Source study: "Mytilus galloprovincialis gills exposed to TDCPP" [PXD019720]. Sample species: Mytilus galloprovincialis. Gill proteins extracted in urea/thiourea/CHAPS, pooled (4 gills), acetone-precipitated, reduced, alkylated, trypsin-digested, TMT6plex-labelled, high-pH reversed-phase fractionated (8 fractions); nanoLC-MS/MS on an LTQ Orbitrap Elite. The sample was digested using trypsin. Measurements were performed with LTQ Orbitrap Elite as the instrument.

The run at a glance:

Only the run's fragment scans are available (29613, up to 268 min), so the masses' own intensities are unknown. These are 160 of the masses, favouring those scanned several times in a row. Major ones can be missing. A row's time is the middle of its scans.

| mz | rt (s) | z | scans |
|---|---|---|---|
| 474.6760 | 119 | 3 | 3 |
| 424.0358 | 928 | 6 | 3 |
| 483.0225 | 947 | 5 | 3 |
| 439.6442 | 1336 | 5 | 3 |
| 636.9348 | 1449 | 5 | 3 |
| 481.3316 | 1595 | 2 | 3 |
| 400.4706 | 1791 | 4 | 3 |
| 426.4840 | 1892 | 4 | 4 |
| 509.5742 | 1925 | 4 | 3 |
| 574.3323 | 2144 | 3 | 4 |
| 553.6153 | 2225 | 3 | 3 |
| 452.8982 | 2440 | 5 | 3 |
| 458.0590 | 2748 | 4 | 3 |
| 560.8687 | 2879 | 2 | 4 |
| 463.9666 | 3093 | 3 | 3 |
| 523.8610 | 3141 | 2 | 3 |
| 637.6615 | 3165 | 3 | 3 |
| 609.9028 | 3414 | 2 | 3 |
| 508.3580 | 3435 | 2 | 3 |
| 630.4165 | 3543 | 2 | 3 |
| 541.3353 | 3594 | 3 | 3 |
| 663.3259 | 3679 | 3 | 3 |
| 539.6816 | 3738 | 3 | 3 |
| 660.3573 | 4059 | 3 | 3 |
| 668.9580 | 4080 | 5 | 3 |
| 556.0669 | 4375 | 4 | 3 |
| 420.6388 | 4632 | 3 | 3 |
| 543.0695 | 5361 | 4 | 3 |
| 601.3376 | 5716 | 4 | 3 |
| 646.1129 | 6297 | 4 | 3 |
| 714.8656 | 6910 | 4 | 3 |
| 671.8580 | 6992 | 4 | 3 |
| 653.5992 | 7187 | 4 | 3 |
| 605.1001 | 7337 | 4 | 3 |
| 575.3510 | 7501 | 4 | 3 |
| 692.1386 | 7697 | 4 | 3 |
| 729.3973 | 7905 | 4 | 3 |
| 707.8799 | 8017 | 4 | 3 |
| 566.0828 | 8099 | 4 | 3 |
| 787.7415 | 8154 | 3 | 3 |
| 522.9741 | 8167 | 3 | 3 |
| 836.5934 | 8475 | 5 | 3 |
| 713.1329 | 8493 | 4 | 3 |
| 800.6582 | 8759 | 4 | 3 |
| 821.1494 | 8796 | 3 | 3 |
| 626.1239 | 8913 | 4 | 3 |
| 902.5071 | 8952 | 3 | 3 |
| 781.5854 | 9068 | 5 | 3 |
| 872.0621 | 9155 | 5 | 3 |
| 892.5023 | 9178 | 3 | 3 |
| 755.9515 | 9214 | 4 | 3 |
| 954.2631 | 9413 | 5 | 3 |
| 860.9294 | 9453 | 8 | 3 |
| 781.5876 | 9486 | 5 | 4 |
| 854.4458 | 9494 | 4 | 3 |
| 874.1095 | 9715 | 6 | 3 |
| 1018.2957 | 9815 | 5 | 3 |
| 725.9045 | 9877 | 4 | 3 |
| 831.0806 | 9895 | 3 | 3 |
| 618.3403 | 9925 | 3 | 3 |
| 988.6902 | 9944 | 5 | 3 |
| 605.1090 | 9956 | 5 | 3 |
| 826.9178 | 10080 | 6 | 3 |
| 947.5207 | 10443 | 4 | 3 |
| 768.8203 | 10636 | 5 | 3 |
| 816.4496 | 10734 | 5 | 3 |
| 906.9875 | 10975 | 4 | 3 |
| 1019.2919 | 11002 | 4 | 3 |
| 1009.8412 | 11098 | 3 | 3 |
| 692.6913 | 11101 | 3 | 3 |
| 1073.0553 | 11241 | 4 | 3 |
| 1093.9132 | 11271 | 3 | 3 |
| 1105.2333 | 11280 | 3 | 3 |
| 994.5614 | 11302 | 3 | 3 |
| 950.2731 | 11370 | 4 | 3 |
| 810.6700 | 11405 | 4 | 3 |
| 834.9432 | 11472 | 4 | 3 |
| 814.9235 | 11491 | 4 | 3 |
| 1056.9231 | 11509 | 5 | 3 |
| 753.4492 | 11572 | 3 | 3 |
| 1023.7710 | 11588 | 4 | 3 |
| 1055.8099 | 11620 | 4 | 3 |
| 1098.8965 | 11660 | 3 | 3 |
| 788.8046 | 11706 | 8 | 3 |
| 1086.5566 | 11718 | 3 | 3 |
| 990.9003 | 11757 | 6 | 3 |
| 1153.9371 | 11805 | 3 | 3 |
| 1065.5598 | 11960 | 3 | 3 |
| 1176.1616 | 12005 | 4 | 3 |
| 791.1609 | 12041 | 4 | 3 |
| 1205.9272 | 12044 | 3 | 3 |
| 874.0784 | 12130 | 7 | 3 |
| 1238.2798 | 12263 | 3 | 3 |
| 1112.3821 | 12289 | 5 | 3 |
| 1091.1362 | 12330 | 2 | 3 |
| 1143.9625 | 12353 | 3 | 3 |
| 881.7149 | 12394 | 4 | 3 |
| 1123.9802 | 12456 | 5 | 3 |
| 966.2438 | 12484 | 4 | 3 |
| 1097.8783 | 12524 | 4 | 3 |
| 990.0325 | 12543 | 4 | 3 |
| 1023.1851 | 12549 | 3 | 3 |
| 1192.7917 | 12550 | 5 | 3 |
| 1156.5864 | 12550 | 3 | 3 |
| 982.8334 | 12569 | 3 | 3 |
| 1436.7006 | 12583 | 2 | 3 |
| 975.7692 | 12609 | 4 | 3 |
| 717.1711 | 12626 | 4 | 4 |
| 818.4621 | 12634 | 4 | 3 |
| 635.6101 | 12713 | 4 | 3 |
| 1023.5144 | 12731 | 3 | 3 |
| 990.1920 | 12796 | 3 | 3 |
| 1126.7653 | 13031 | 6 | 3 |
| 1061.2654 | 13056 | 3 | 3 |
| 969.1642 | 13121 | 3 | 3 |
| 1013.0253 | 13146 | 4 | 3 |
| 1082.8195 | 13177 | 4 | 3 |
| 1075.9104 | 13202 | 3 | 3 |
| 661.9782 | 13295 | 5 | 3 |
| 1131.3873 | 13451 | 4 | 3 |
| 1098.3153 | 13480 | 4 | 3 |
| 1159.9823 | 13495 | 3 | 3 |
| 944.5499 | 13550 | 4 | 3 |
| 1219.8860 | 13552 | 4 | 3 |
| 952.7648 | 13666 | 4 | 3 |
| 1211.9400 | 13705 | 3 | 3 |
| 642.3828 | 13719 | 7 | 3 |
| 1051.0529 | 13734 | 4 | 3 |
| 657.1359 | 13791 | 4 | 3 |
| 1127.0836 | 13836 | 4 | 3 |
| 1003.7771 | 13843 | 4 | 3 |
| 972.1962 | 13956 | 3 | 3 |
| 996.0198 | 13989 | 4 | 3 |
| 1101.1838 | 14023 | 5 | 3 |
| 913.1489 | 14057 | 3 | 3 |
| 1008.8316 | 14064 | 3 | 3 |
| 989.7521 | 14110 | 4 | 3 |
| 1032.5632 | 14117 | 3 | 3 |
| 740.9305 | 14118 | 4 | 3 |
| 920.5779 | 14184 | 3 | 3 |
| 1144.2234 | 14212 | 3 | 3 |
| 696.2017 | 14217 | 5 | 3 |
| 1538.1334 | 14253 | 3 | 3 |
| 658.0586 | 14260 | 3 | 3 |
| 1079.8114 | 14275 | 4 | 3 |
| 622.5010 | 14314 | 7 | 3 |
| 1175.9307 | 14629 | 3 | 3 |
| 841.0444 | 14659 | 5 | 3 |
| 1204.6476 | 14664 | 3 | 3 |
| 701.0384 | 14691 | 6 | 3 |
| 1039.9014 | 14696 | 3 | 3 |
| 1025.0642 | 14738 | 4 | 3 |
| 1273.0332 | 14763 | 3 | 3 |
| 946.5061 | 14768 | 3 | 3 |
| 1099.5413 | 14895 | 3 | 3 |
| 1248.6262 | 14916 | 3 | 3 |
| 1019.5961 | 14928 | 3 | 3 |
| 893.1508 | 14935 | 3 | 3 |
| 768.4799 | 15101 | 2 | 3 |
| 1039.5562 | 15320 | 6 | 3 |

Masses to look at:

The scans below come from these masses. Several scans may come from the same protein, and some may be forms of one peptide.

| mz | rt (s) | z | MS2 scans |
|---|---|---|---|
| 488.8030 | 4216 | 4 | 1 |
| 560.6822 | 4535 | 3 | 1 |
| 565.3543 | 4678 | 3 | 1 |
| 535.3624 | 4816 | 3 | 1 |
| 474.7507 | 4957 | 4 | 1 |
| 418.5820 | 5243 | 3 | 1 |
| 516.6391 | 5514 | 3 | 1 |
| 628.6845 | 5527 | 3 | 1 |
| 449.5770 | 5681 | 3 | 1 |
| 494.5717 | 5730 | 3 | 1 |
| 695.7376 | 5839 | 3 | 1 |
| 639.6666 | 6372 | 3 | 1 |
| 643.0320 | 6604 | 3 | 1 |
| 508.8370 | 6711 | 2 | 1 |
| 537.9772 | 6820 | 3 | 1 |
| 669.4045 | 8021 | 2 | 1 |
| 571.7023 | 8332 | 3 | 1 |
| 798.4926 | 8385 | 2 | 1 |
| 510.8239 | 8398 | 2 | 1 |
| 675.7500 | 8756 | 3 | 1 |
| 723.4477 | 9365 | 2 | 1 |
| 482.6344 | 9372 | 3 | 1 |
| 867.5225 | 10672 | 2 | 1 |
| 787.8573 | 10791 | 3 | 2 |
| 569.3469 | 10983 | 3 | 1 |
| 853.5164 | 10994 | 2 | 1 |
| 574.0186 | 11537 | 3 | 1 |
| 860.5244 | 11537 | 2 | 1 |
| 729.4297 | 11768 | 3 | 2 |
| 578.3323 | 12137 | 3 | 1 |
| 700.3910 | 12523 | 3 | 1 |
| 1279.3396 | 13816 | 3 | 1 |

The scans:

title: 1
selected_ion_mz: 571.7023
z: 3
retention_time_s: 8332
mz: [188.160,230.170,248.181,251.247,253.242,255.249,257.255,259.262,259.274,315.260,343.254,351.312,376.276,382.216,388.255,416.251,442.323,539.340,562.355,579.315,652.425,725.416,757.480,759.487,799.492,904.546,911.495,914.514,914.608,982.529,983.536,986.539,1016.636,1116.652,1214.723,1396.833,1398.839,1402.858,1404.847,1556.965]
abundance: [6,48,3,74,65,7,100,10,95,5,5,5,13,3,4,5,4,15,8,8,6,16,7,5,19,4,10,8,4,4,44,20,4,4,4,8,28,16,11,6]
Fragment annotation: {"230.170": "intact tag", "315.260": "a1", "343.254": "b1", "376.276": "y1", "442.323": "b2", "539.340": "y2", "652.425": "y3", "799.492": "y4", "914.514": "y5", "914.608": "b4"}
Best hit: [TMT6plex]-LVK[TMT6plex]DFIYK[TMT6plex]
Conf.: 0.90

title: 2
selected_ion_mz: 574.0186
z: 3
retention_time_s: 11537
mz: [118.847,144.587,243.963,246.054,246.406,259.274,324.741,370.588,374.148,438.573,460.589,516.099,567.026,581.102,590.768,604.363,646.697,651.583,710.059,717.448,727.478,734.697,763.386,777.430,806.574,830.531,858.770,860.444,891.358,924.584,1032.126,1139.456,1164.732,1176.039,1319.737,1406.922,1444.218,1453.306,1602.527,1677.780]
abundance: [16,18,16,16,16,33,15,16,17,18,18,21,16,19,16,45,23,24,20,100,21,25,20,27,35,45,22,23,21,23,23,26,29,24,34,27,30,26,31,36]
Fragment annotation: {"604.363": "b3", "717.448": "b4", "777.430": "y5", "830.531": "b5"}
Best hit: [TMT6plex]-NFILLITGQDK[TMT6plex]
Conf.: 0.90

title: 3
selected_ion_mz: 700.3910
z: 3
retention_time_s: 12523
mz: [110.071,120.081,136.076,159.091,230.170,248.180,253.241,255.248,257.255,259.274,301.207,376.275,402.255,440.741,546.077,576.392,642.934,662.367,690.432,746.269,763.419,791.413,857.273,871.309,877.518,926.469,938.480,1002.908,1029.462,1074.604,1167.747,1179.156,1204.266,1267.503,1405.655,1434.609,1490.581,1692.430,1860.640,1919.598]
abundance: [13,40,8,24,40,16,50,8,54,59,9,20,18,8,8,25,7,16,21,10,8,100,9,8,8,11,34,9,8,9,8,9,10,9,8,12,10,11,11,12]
Fragment annotation: {"120.081": "immonium F", "136.076": "immonium Y", "159.091": "immonium W", "230.170": "intact tag", "301.207": "b1", "376.275": "y1", "402.255": "b2", "576.392": "y3", "662.367": "b4", "690.432": "y4", "763.419": "a5", "791.413": "b5", "938.480": "b6"}
Best hit: [TMT6plex]-ATPYEFITAWNSLK[TMT6plex]
Conf.: 0.99

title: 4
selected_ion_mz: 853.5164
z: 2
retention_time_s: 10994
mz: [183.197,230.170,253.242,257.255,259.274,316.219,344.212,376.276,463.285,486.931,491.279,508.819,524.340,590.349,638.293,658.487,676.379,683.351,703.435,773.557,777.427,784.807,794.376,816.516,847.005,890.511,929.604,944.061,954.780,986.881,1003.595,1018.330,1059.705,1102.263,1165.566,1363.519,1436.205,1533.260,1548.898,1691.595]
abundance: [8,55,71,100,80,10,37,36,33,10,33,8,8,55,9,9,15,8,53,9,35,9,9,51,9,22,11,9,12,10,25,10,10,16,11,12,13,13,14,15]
Fragment annotation: {"230.170": "intact tag", "316.219": "a1", "344.212": "b1", "376.276": "y1", "463.285": "a2", "491.279": "b2", "590.349": "b3", "676.379": "y4", "703.435": "b4", "777.427": "y5", "816.516": "b5", "890.511": "y6", "929.604": "b6", "1003.595": "y7"}
Best hit: [TMT6plex]-NFVLLLTGQDK[TMT6plex]
Conf.: 0.99

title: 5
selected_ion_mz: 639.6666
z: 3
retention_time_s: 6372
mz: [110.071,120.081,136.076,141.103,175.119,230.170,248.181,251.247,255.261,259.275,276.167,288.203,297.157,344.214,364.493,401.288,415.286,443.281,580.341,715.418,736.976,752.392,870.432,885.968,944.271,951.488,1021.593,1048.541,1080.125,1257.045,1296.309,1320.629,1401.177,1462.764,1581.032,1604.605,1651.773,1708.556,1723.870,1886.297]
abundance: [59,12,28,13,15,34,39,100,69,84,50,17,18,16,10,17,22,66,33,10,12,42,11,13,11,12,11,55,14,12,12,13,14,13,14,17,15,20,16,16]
Fragment annotation: {"110.071": "immonium H", "120.081": "immonium F", "175.119": "y1", "230.170": "intact tag", "276.167": "y2", "297.157": "int PAQ", "344.214": "b1", "415.286": "a2", "443.281": "b2", "580.341": "b3", "752.392": "y6", "951.488": "y8", "1048.541": "y9", "1320.629": "y12-17"}
Best hit: [TMT6plex]-NVHASMPAQFTIDTR
Conf.: 0.99

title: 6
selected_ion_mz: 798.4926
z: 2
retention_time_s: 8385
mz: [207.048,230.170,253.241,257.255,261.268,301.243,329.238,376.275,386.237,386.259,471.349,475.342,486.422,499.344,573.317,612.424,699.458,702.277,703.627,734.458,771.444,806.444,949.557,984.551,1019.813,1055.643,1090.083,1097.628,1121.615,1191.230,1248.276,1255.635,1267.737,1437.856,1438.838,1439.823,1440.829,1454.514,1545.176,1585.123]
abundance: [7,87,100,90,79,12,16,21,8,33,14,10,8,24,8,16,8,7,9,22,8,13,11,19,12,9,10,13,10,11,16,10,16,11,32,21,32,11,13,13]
Fragment annotation: {"230.170": "intact tag", "301.243": "a1", "329.238": "b1", "376.275": "y1", "386.259": "b2", "471.349": "a3", "475.342": "y2", "499.344": "b3", "612.424": "b4", "699.458": "b5", "734.458": "y5", "949.557": "b7", "984.551": "y7", "1097.628": "y8", "1267.737": "y10"}
Best hit: [TMT6plex]-VGILSYSTAVK[TMT6plex]
Conf.: 0.99

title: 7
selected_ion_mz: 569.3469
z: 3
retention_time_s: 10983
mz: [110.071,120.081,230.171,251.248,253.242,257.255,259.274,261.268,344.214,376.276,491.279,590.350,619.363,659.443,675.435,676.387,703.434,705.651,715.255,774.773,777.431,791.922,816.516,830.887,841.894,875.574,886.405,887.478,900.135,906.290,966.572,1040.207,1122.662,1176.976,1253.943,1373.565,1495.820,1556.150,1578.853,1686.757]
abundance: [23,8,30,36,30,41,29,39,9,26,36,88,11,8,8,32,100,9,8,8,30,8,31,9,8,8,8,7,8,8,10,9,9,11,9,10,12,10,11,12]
Same neutral mass as scan 4, at another charge and at about the same time. Shared peaks include scan 4's b1, b2, b3, b4, b5, y1, y4 and y5.
Fragment annotation: {"120.081": "immonium F", "230.171": "intact tag", "344.214": "b1", "376.276": "y1", "491.279": "b2", "590.350": "b3", "619.363": "y3", "675.435": "a4", "676.387": "y4", "703.434": "b4", "777.431": "y5", "816.516": "b5"}
Best hit: [TMT6plex]-NFVLLLTGQDK[TMT6plex]
Conf.: 0.99

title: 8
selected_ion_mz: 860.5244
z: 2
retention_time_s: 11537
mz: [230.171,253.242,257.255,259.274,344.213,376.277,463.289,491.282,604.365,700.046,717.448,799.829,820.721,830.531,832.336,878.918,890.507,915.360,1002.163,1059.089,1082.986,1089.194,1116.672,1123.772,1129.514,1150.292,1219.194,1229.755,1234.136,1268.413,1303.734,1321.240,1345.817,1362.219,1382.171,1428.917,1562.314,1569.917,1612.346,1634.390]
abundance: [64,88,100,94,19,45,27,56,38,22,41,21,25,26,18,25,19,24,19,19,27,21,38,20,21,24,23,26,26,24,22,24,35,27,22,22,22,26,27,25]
Same neutral mass as scan 2, at another charge and at about the same time. Recurring here: scan 2's b3, b4 and b5.
Fragment annotation: {"230.171": "intact tag", "344.213": "b1", "376.277": "y1", "463.289": "a2", "491.282": "b2", "604.365": "b3", "717.448": "b4", "830.531": "b5", "890.507": "y6", "1116.672": "y8", "1229.755": "b9"}
Best hit: [TMT6plex]-NFILLITGQDK[TMT6plex]
Conf.: 0.99

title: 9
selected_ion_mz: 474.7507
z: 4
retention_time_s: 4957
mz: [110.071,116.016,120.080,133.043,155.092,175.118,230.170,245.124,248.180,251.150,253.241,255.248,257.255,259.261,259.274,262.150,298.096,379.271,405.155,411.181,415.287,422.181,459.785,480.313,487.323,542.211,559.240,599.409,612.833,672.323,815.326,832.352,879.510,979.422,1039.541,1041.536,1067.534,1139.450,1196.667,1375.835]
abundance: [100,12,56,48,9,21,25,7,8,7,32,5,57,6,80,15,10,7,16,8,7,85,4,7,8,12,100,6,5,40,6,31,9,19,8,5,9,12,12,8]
Fragment annotation: {"110.071": "immonium H", "120.080": "immonium F", "133.043": "immonium C(cam)", "175.118": "y1", "230.170": "intact tag", "245.124": "y2-17", "251.150": "int LH", "262.150": "y2", "298.096": "int HC[Carbamidomethyl]", "379.271": "b3^2", "405.155": "y3-17", "411.181": "int C[Carbamidomethyl]LH", "422.181": "y3", "542.211": "y4-17", "559.240": "y4", "612.833": "b6^2", "672.323": "y5", "815.326": "y6-17", "832.352": "y6", "979.422": "y7", "1139.450": "y8"}
Best hit: [TMT6plex]-GK[TMT6plex]LC[Carbamidomethyl]FC[Carbamidomethyl]LHC[Carbamidomethyl]SR
Conf.: 0.99

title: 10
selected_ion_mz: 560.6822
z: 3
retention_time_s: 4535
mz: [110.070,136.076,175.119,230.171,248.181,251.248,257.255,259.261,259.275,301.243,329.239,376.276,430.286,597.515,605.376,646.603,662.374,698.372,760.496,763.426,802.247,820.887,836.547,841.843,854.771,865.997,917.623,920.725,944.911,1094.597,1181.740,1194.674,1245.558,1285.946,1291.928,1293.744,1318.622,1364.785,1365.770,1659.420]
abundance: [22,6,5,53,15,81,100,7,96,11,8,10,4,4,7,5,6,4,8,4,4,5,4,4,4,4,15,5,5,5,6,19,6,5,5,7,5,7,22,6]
Fragment annotation: {"230.171": "intact tag", "301.243": "a1", "329.239": "b1", "376.276": "y1", "430.286": "b2", "662.374": "b4", "763.426": "b5", "917.623": "y4"}
Best hit: [TMT6plex]-VTMTTPSK[TMT6plex]K[TMT6plex]
Conf.: 0.90

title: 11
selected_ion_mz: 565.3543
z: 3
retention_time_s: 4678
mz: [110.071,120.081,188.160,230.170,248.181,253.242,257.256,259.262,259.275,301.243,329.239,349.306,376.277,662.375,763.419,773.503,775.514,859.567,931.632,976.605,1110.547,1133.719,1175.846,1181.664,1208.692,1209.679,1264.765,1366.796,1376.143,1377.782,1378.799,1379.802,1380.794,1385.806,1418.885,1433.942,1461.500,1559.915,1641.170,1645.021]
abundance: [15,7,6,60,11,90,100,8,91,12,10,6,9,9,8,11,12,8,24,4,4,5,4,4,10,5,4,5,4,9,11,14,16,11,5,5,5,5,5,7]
Fragment annotation: {"230.170": "intact tag", "301.243": "a1", "329.239": "b1", "376.277": "y1", "662.375": "b4", "763.419": "b5", "931.632": "y4", "1133.719": "y6", "1264.765": "y7"}
Best hit: [TMT6plex]-VTMTTPTK[TMT6plex]K[TMT6plex]
Conf.: 0.90

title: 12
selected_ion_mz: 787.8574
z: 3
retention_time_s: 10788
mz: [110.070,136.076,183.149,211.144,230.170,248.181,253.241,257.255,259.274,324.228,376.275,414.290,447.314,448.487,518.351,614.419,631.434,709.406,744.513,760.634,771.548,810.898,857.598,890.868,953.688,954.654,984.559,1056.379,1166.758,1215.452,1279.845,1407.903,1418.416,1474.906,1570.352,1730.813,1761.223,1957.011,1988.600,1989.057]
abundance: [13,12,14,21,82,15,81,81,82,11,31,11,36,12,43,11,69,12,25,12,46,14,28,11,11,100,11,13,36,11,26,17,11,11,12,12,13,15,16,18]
Fragment annotation: {"183.149": "int PL-28", "211.144": "int PL", "230.170": "intact tag", "324.228": "int PLI", "376.275": "y1", "414.290": "b2", "447.314": "y2", "518.351": "y3", "631.434": "y4", "744.513": "y5", "771.548": "b3", "857.598": "y6", "954.654": "y7", "1166.758": "b7", "1279.845": "b8", "1407.903": "b9"}
Best hit: [TMT6plex]-LAK[TMT6plex]PLANLQPLILAAK[TMT6plex]
Conf.: 0.99

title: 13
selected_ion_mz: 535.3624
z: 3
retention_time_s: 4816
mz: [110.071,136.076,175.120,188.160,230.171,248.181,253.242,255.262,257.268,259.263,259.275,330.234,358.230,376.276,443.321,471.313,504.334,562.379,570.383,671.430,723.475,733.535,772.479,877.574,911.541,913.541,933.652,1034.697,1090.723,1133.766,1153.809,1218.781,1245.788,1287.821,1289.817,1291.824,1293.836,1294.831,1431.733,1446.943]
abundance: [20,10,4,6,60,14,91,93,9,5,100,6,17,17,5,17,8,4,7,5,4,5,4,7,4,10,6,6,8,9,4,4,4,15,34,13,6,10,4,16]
Fragment annotation: {"230.171": "intact tag", "330.234": "a1", "358.230": "b1", "376.276": "y1", "443.321": "a2", "471.313": "b2", "570.383": "b3", "671.430": "b4", "733.535": "y2", "772.479": "b5", "933.652": "y4", "1034.697": "y5", "1133.766": "y6"}
Best hit: [TMT6plex]-QIVTTVK[TMT6plex]K[TMT6plex]
Conf.: 0.99

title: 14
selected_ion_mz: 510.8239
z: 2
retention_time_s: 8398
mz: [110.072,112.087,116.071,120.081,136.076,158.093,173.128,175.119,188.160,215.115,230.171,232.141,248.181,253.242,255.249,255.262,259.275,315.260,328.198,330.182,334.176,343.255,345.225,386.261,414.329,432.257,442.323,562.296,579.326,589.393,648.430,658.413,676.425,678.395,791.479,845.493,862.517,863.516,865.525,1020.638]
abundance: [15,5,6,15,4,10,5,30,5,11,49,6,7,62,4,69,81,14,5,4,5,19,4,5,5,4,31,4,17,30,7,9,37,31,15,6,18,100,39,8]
Fragment annotation: {"112.087": "immonium R-17", "120.081": "immonium F", "158.093": "y1-17", "175.119": "y1", "215.115": "y2-17", "230.171": "intact tag", "232.141": "y2", "315.260": "a1", "328.198": "y3-17", "334.176": "int VFS", "343.255": "b1", "345.225": "y3", "414.329": "a2", "432.257": "y4", "442.323": "b2", "562.296": "y5-17", "579.326": "y5", "589.393": "b3", "648.430": "a4", "658.413": "b4-18", "676.425": "b4", "678.395": "y6", "1020.638": "precursor"}
Best hit: [TMT6plex]-LVFSLGR
Conf.: 0.95

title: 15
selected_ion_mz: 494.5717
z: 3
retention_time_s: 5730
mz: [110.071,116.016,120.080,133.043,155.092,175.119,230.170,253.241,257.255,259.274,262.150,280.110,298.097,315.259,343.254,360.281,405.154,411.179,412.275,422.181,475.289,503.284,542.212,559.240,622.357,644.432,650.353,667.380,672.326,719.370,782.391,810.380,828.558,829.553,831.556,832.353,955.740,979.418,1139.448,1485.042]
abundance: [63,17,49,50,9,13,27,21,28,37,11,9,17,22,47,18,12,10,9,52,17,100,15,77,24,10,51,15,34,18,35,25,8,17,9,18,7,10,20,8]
Compared with scan 9, the neutral mass is about 414.28 Da lighter. Recurring here: that scan's y1, y2, y3, y4, y5, y6, y7 and y8.
Fragment annotation: {"110.071": "immonium H", "120.080": "immonium F", "133.043": "immonium C(cam)", "175.119": "y1", "230.170": "intact tag", "262.150": "y2", "298.097": "int HC[Carbamidomethyl]", "315.259": "a1", "343.254": "b1", "405.154": "y3-17", "411.179": "int C[Carbamidomethyl]LH", "422.181": "y3", "475.289": "a2", "503.284": "b2", "542.212": "y4-17", "559.240": "y4", "622.357": "a3", "650.353": "b3", "672.326": "y5", "782.391": "a4", "810.380": "b4", "832.353": "y6", "979.418": "y7", "1139.448": "y8"}
Best hit: [TMT6plex]-LC[Carbamidomethyl]FC[Carbamidomethyl]LHC[Carbamidomethyl]SR
Conf.: 0.99

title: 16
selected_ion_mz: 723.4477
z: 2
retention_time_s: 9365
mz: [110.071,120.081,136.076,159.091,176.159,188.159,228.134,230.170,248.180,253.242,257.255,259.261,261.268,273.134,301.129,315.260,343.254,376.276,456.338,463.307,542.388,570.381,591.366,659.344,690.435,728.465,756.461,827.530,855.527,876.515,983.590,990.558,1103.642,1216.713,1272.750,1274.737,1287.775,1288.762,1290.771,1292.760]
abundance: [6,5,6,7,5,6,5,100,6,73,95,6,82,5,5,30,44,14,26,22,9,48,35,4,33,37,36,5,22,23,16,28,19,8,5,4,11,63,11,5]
Fragment annotation: {"159.091": "immonium W", "228.134": "int LN", "230.170": "intact tag", "273.134": "int NW-28", "301.129": "int NW", "315.260": "a1", "343.254": "b1", "376.276": "y1", "456.338": "b2", "463.307": "y2", "542.388": "a3", "570.381": "b3", "591.366": "y3", "690.435": "y4", "728.465": "a4", "756.461": "b4", "827.530": "a5", "855.527": "b5", "876.515": "y5", "983.590": "b6", "990.558": "y6", "1103.642": "y7"}
Best hit: [TMT6plex]-LLNWVQSK[TMT6plex]
Conf.: 0.99

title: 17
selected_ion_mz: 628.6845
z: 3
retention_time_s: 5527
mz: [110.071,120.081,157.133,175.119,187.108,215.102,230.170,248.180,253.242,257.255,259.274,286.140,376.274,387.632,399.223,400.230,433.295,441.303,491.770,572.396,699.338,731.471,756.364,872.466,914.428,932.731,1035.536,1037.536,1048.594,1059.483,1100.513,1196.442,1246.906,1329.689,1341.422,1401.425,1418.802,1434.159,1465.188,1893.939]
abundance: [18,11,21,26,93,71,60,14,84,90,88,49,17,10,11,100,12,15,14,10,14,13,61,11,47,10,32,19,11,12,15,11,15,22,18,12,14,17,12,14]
Fragment annotation: {"175.119": "y1", "187.108": "a2", "215.102": "b2", "230.170": "intact tag", "286.140": "b3", "399.223": "b4", "400.230": "y4", "572.396": "int LTK[TMT6plex]", "699.338": "y7", "756.364": "y8", "914.428": "y10"}
Best hit: DVAILTK[TMT6plex]SAGPSDGPAR
Conf.: 0.99

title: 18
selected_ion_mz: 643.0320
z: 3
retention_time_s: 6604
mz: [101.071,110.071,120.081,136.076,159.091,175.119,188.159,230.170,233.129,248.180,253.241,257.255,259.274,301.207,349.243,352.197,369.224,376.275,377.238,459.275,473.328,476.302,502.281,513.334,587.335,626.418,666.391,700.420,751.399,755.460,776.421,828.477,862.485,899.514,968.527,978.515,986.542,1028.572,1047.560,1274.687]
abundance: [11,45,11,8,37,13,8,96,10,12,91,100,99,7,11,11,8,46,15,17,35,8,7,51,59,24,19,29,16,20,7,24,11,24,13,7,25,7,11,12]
Fragment annotation: {"101.071": "immonium Q", "110.071": "immonium H", "159.091": "immonium W", "230.170": "intact tag", "369.224": "y4-18^2", "376.275": "y1", "459.275": "b2", "513.334": "y2", "587.335": "b3", "626.418": "y3", "700.420": "b4", "755.460": "y4", "828.477": "b5", "899.514": "b6", "968.527": "b7-18", "986.542": "b7", "1028.572": "y6"}
Best hit: [TMT6plex]-TQQLQASWELHK[TMT6plex]
Conf.: 0.99

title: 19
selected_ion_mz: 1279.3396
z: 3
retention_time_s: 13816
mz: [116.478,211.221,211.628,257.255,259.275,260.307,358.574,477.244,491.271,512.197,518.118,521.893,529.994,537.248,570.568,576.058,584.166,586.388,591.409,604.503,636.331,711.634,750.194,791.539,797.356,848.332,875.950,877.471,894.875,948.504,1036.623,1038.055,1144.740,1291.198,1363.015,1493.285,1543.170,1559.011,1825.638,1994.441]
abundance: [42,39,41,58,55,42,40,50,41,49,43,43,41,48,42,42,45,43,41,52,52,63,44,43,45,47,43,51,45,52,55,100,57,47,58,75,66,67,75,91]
Fragment annotation: no assignments
Best hit: unassigned

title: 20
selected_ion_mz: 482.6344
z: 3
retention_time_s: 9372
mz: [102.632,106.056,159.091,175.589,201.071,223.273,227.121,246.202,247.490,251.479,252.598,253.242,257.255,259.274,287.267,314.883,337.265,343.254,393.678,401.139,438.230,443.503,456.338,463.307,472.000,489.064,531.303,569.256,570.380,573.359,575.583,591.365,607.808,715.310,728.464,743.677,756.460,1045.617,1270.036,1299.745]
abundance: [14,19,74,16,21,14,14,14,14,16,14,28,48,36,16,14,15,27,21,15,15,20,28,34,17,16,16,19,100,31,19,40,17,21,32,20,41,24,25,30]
The same neutral mass as scan 16, at another charge and at about the same time. Shared peaks include that scan's b1, b2, b3, b4, y2 and y3.
Fragment annotation: {"159.091": "immonium W", "343.254": "b1", "456.338": "b2", "463.307": "y2", "570.380": "b3", "573.359": "y3-18", "591.365": "y3", "728.464": "a4", "756.460": "b4"}
Best hit: [TMT6plex]-LLNWVQSK[TMT6plex]
Conf.: 0.99

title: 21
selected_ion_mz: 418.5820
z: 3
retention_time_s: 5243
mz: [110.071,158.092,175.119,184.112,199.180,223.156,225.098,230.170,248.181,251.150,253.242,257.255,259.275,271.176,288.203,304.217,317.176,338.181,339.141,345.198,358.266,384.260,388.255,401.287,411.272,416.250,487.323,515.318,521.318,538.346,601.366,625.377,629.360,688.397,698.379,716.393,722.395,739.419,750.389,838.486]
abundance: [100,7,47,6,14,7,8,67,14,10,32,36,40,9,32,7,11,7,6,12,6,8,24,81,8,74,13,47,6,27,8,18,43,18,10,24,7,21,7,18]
Fragment annotation: {"110.071": "immonium H", "158.092": "y1-17", "175.119": "y1", "223.156": "int HL-28", "225.098": "int SH", "230.170": "intact tag", "251.150": "int HL", "271.176": "y2-17", "288.203": "y2", "338.181": "int SHL", "339.141": "int NSH", "384.260": "y3-17", "388.255": "a1", "401.287": "y3", "416.250": "b1", "487.323": "a2", "515.318": "b2", "521.318": "y4-17", "538.346": "y4", "601.366": "a3", "625.377": "y5", "629.360": "b3", "688.397": "a4", "698.379": "b4-18", "716.393": "b4", "722.395": "y6-17", "739.419": "y6", "838.486": "y7"}
Best hit: [TMT6plex]-WVNSHLIR
Conf.: 0.99

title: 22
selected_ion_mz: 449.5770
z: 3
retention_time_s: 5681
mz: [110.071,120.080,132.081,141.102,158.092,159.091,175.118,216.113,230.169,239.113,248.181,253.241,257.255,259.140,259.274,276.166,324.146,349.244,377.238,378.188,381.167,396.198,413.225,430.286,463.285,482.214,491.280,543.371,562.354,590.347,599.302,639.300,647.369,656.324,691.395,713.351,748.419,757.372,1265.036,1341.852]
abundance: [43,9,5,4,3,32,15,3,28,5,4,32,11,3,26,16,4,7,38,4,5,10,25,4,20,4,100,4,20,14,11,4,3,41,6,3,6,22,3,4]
Fragment annotation: {"110.071": "immonium H", "120.080": "immonium F", "158.092": "y1-17", "159.091": "immonium W", "175.118": "y1", "230.169": "intact tag", "239.113": "int HT", "259.140": "y2-17", "276.166": "y2", "324.146": "int WH", "349.244": "a1", "377.238": "b1", "381.167": "int GWH", "396.198": "y3-17", "413.225": "y3", "463.285": "a2", "482.214": "int TGWH", "491.280": "b2", "562.354": "a3", "590.347": "b3", "599.302": "y4", "639.300": "y5-17", "656.324": "y5", "691.395": "b4", "748.419": "b5", "757.372": "y6"}
Best hit: [TMT6plex]-FNVTGWHTR
Conf.: 0.99

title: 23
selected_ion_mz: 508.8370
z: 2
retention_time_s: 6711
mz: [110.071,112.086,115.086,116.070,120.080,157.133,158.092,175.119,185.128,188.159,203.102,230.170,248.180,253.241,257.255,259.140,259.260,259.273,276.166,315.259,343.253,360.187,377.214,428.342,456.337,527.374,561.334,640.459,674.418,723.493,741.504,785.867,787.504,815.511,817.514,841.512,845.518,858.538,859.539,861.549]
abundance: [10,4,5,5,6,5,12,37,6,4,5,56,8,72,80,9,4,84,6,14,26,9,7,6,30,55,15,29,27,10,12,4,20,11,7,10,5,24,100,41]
Fragment annotation: {"112.086": "immonium R-17", "158.092": "y1-17", "175.119": "y1", "230.170": "intact tag", "259.140": "y2-17", "276.166": "y2", "315.259": "a1", "343.253": "b1", "360.187": "y3-17", "377.214": "y3", "428.342": "a2", "456.337": "b2", "527.374": "b3", "561.334": "y5", "640.459": "b4", "674.418": "y6", "723.493": "b5-18", "741.504": "b5"}
Best hit: [TMT6plex]-LIALTTR
Conf.: 0.98

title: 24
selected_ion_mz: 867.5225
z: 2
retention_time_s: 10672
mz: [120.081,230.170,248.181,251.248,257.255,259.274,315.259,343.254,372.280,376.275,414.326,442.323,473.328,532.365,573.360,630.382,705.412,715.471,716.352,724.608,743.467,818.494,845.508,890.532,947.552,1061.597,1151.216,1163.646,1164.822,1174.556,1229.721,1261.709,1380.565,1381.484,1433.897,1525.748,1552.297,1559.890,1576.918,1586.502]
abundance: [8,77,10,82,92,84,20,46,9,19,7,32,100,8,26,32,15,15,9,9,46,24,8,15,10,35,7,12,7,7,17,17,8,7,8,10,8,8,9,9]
Fragment annotation: {"120.081": "immonium F", "230.170": "intact tag", "315.259": "a1", "343.254": "b1", "376.275": "y1", "414.326": "a2", "442.323": "b2", "473.328": "y2", "573.360": "b3", "630.382": "b4", "715.471": "a5", "743.467": "b5", "890.532": "b6", "947.552": "b7", "1061.597": "b8", "1261.709": "b10"}
Best hit: [TMT6plex]-IVMGLFGNTVPK[TMT6plex]
Conf.: 0.99

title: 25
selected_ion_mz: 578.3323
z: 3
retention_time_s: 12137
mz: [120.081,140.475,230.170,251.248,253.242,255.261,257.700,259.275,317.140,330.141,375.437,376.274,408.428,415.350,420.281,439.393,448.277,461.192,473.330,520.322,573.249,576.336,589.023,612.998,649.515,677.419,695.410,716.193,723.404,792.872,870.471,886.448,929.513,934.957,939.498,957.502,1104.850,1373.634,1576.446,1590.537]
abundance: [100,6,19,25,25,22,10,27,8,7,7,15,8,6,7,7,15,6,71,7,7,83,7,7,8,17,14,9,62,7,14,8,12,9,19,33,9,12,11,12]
Fragment annotation: {"120.081": "immonium F", "230.170": "intact tag", "376.274": "y1", "420.281": "a2", "448.277": "b2", "473.330": "y2", "576.336": "b4", "677.419": "y4", "695.410": "a5", "723.404": "b5", "870.471": "b6", "929.513": "a7", "939.498": "b7-18", "957.502": "b7"}
Best hit: [TMT6plex]-AFAGFFSVGFPK[TMT6plex]
Conf.: 0.99

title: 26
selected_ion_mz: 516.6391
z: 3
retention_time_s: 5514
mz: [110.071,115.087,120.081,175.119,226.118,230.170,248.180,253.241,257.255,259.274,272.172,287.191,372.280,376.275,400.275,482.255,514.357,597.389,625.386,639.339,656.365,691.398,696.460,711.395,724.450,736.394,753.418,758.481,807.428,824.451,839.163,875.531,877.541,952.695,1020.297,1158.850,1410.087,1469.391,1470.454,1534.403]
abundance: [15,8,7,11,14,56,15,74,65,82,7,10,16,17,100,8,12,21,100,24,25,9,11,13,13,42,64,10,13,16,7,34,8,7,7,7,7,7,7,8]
Fragment annotation: {"175.119": "y1", "226.118": "int PQ", "230.170": "intact tag", "272.172": "y2", "287.191": "b1", "372.280": "a2", "400.275": "b2", "482.255": "int PPMR", "597.389": "a4", "625.386": "b4", "639.339": "y5-17", "656.365": "y5", "696.460": "a5", "724.450": "b5", "736.394": "y6-17", "753.418": "y6", "807.428": "y7-17", "824.451": "y7"}
Best hit: [TMT6plex]-GLPQVAPPMRPR
Conf.: 0.99

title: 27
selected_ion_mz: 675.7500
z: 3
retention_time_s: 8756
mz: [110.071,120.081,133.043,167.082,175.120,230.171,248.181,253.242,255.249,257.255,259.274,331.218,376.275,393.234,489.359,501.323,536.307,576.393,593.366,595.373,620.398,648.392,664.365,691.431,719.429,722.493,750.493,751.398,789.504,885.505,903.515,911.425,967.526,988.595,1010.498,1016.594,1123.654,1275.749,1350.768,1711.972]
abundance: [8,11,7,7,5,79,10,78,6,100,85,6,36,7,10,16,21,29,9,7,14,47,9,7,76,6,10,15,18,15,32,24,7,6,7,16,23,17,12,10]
Fragment annotation: {"120.081": "immonium F", "230.171": "intact tag", "376.275": "y1", "393.234": "b1", "489.359": "y2", "576.393": "y3", "722.493": "a2", "750.493": "b2", "789.504": "y5", "1123.654": "b5", "1275.749": "y9"}
Best hit: [TMT6plex]-YK[TMT6plex]PFEINVSLK[TMT6plex]
Conf.: 0.99

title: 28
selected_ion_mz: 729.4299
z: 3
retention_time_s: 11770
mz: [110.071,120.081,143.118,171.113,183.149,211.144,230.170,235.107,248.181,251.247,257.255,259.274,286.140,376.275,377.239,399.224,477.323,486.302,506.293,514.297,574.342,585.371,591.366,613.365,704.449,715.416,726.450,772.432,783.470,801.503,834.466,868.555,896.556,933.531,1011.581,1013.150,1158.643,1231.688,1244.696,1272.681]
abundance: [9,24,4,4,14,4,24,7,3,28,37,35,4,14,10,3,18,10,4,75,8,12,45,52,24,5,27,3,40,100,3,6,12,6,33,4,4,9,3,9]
Fragment annotation: {"110.071": "immonium H", "120.081": "immonium F", "143.118": "int LG-28", "171.113": "int LG", "183.149": "int IP-28", "211.144": "int IP", "230.170": "intact tag", "286.140": "int GID", "376.275": "y1", "377.239": "b1", "399.224": "int LGID", "477.323": "y2", "486.302": "a2", "506.293": "b7^2", "514.297": "b2", "574.342": "y3-17", "585.371": "a3", "591.366": "y3", "613.365": "b3", "704.449": "y4", "726.450": "b4", "783.470": "b5", "801.503": "y5", "868.555": "a6", "896.556": "b6", "1011.581": "b7", "1158.643": "b8"}
Best hit: [TMT6plex]-FHVLGIDFNIPLNTK[TMT6plex]
Conf.: 0.99

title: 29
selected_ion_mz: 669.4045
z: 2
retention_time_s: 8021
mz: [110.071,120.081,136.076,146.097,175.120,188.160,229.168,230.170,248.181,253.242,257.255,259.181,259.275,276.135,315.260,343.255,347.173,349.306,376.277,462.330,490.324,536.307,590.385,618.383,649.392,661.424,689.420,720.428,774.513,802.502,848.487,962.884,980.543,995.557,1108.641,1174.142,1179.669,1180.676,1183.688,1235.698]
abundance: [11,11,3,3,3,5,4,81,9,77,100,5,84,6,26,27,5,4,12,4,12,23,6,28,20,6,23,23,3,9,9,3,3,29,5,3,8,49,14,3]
Fragment annotation: {"120.081": "immonium F", "230.170": "intact tag", "315.260": "a1", "343.255": "b1", "347.173": "int FQA", "376.277": "y1", "462.330": "a2", "490.324": "b2", "536.307": "y2", "590.385": "a3", "618.383": "b3", "649.392": "y3", "661.424": "a4", "689.420": "b4", "720.428": "y4", "774.513": "a5", "802.502": "b5", "848.487": "y5", "995.557": "y6"}
Best hit: [TMT6plex]-IFQAIC[Carbamidomethyl]K[TMT6plex]
Conf.: 0.99

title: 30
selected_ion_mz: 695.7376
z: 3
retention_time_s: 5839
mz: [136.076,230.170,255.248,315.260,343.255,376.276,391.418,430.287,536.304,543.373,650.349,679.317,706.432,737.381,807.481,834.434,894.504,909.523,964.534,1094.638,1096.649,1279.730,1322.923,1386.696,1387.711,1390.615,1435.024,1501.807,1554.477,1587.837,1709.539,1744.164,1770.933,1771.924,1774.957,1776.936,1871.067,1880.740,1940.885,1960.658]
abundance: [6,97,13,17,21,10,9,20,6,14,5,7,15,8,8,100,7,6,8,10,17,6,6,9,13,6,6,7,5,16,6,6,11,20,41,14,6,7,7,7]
Fragment annotation: {"136.076": "immonium Y", "230.170": "intact tag", "315.260": "a1", "343.255": "b1", "376.276": "y1", "430.287": "b2", "536.304": "y2", "543.373": "b3", "650.349": "y3", "706.432": "b4", "737.381": "y4", "807.481": "b5", "834.434": "y5", "894.504": "b6"}
Best hit: [TMT6plex]-ISIYTSK[TMT6plex]PSNC[Carbamidomethyl]K[TMT6plex]
Conf.: 0.99

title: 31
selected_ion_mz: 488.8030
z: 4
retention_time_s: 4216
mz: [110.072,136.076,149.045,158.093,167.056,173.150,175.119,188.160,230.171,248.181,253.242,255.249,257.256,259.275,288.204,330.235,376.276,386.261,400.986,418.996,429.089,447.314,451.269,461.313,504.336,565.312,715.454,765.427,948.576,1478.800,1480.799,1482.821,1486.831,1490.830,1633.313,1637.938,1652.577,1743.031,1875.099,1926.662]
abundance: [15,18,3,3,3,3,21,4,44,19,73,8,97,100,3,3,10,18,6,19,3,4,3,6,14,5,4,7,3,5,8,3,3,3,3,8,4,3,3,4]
Fragment annotation: {"136.076": "immonium Y", "158.093": "y1-17", "175.119": "y1", "230.171": "intact tag", "288.204": "y2", "451.269": "y3", "565.312": "y4", "765.427": "y6"}
Best hit: [TMT6plex]-K[TMT6plex]K[TMT6plex]NESLNYLR
Conf.: 0.90

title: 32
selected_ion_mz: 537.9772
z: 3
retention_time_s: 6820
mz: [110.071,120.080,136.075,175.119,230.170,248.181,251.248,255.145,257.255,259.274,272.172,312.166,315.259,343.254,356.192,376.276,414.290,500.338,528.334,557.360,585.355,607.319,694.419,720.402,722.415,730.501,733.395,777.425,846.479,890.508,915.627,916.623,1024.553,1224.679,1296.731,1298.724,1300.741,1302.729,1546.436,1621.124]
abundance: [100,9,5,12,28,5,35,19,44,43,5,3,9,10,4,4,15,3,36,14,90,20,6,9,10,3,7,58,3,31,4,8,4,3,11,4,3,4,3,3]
Fragment annotation: {"110.071": "immonium H", "120.080": "immonium F", "175.119": "y1", "230.170": "intact tag", "255.145": "y2-17", "272.172": "y2", "315.259": "a1", "343.254": "b1", "356.192": "y3-17", "414.290": "b2", "500.338": "a3", "528.334": "b3", "557.360": "a4", "585.355": "b4", "607.319": "y5", "694.419": "a5", "720.402": "y6", "722.415": "b5", "777.425": "y7", "890.508": "y8"}
Best hit: [TMT6plex]-LANGHLGISFTPR
Conf.: 0.99

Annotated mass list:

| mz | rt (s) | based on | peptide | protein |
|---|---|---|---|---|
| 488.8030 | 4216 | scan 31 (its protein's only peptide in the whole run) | [TMT6plex]-K[TMT6plex]K[TMT6plex]NESLNYLR | Charged multivesicular body protein 1 (A0A8B6G3E3) (rests on one peptide) |
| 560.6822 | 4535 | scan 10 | [TMT6plex]-VTMTTPSK[TMT6plex]K[TMT6plex] | Calponin-homology (CH) domain-containing protein (A0A8B6CEG0) |
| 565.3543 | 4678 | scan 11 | [TMT6plex]-VTMTTPTK[TMT6plex]K[TMT6plex] | Calponin-homology (CH) domain-containing protein (A0A8B6CEG0) |
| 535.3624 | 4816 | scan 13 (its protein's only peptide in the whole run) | [TMT6plex]-QIVTTVK[TMT6plex]K[TMT6plex] | MICOS complex subunit MIC13 (A0A409V7G5) (rests on one peptide) |
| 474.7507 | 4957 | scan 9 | [TMT6plex]-GK[TMT6plex]LC[Carbamidomethyl]FC[Carbamidomethyl]LHC[Carbamidomethyl]SR | Myticin-B (P82102) |
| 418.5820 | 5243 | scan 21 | [TMT6plex]-WVNSHLIR | Spectrin beta chain (A0A8B6DFL6) |
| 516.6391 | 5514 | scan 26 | [TMT6plex]-GLPQVAPPMRPR | Collagen, type VI, alpha (A0A8B6H779) |
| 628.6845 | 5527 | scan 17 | DVAILTK[TMT6plex]SAGPSDGPAR | Calponin-homology (CH) domain-containing protein (A0A8B6CEG0) |
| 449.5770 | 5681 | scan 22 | [TMT6plex]-FNVTGWHTR | Uncharacterized protein (A0A8B6F008) |
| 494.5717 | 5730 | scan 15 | [TMT6plex]-LC[Carbamidomethyl]FC[Carbamidomethyl]LHC[Carbamidomethyl]SR | Myticin-B (P82102) |
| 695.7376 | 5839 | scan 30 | [TMT6plex]-ISIYTSK[TMT6plex]PSNC[Carbamidomethyl]K[TMT6plex] | Uncharacterized protein (A0A8B6F008) |
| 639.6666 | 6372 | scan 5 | [TMT6plex]-NVHASMPAQFTIDTR | Calponin-homology (CH) domain-containing protein (A0A8B6CEG0) |
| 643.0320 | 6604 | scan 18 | [TMT6plex]-TQQLQASWELHK[TMT6plex] | Spectrin beta chain (A0A8B6DFL6) |
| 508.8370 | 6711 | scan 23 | [TMT6plex]-LIALTTR | Spectrin beta chain (A0A8B6DFL6) |
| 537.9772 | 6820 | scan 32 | [TMT6plex]-LANGHLGISFTPR | Calponin-homology (CH) domain-containing protein (A0A8B6CEG0) |
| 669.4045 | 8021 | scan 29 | [TMT6plex]-IFQAIC[Carbamidomethyl]K[TMT6plex] | Collagen, type VI, alpha (A0A8B6H779) |
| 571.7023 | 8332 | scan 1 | [TMT6plex]-LVK[TMT6plex]DFIYK[TMT6plex] | Collagen, type VI, alpha (A0A8B6H779) |
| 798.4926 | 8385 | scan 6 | [TMT6plex]-VGILSYSTAVK[TMT6plex] | Collagen, type VI, alpha (A0A8B6H779) |
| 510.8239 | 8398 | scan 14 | [TMT6plex]-LVFSLGR | Collagen, type VI, alpha (A0A8B6H779) |
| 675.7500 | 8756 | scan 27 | [TMT6plex]-YK[TMT6plex]PFEINVSLK[TMT6plex] | Transglutaminase 1 (A0A8B6EMR0) |
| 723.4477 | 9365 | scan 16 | [TMT6plex]-LLNWVQSK[TMT6plex] | Calponin-homology (CH) domain-containing protein (A0A8B6CEG0) |
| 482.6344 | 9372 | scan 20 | [TMT6plex]-LLNWVQSK[TMT6plex] | Calponin-homology (CH) domain-containing protein (A0A8B6CEG0) |
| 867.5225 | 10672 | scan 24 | [TMT6plex]-IVMGLFGNTVPK[TMT6plex] | Peptidyl-prolyl cis-trans isomerase (A0A8B6FTW5) |
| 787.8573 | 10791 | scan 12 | [TMT6plex]-LAK[TMT6plex]PLANLQPLILAAK[TMT6plex] | non-specific serine/threonine protein kinase (A0A8B6E2E6) |
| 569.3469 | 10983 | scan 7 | [TMT6plex]-NFVLLLTGQDK[TMT6plex] | Collagen, type VI, alpha (A0A8B6H779) |
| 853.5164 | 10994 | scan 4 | [TMT6plex]-NFVLLLTGQDK[TMT6plex] | Collagen, type VI, alpha (A0A8B6H779) |
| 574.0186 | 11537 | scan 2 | [TMT6plex]-NFILLITGQDK[TMT6plex] | Collagen, type VI, alpha (A0A8B6H779) |
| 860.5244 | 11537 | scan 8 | [TMT6plex]-NFILLITGQDK[TMT6plex] | Collagen, type VI, alpha (A0A8B6H779) |
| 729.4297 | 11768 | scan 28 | [TMT6plex]-FHVLGIDFNIPLNTK[TMT6plex] | Transglutaminase 1 (A0A8B6EMR0) |
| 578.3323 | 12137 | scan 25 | [TMT6plex]-AFAGFFSVGFPK[TMT6plex] | Cytochrome b-c1 complex subunit 8 (A0A8B6EZJ9) |
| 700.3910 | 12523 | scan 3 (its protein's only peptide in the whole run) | [TMT6plex]-ATPYEFITAWNSLK[TMT6plex] | Sperm-associated antigen 1 (A0A8B6DFC3) (rests on one peptide) |
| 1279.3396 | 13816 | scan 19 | unknown | - |

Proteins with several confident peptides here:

- Scans 1, 2, 4, 6, 7, 8, 14, 26 and 29: 7 peptides of Collagen, type VI, alpha (MGAL_10B022863, A0A8B6H779). These scans cover residues 2051-2057, 2539-2549, 2795-2805, 4177-4188, 5242-5252, 6055-6062 and 6313-6319 of its 6443 residues.
- Scans 5, 10, 11, 16, 17, 20 and 32: 6 peptides of Calponin-homology (CH) domain-containing protein (MGAL_10B092334B, A0A8B6CEG0). These scans cover residues 22-29, 756-764, 946-954, 1214-1230, 1690-1704 and 2113-2125 of its 2730 residues.
- Scans 9 and 15: 2 peptides of Myticin-B (P82102). These scans cover residues 50-60 of its 96 residues.
- Scans 18, 21 and 23: 3 peptides of Spectrin beta chain (MGAL_10B079156, A0A8B6DFL6). These scans cover residues 57-64, 1805-1816 and 1999-2005 of its 2427 residues.
- Scans 22 and 30: 2 peptides of Uncharacterized protein (MGAL_10B087351, A0A8B6F008). These scans cover residues 106-117 and 354-362 of its 403 residues.
- Scans 27 and 28: 2 peptides of Transglutaminase 1 (MGAL_10B082882, A0A8B6EMR0). These scans cover residues 156-170 and 797-807 of its 880 residues.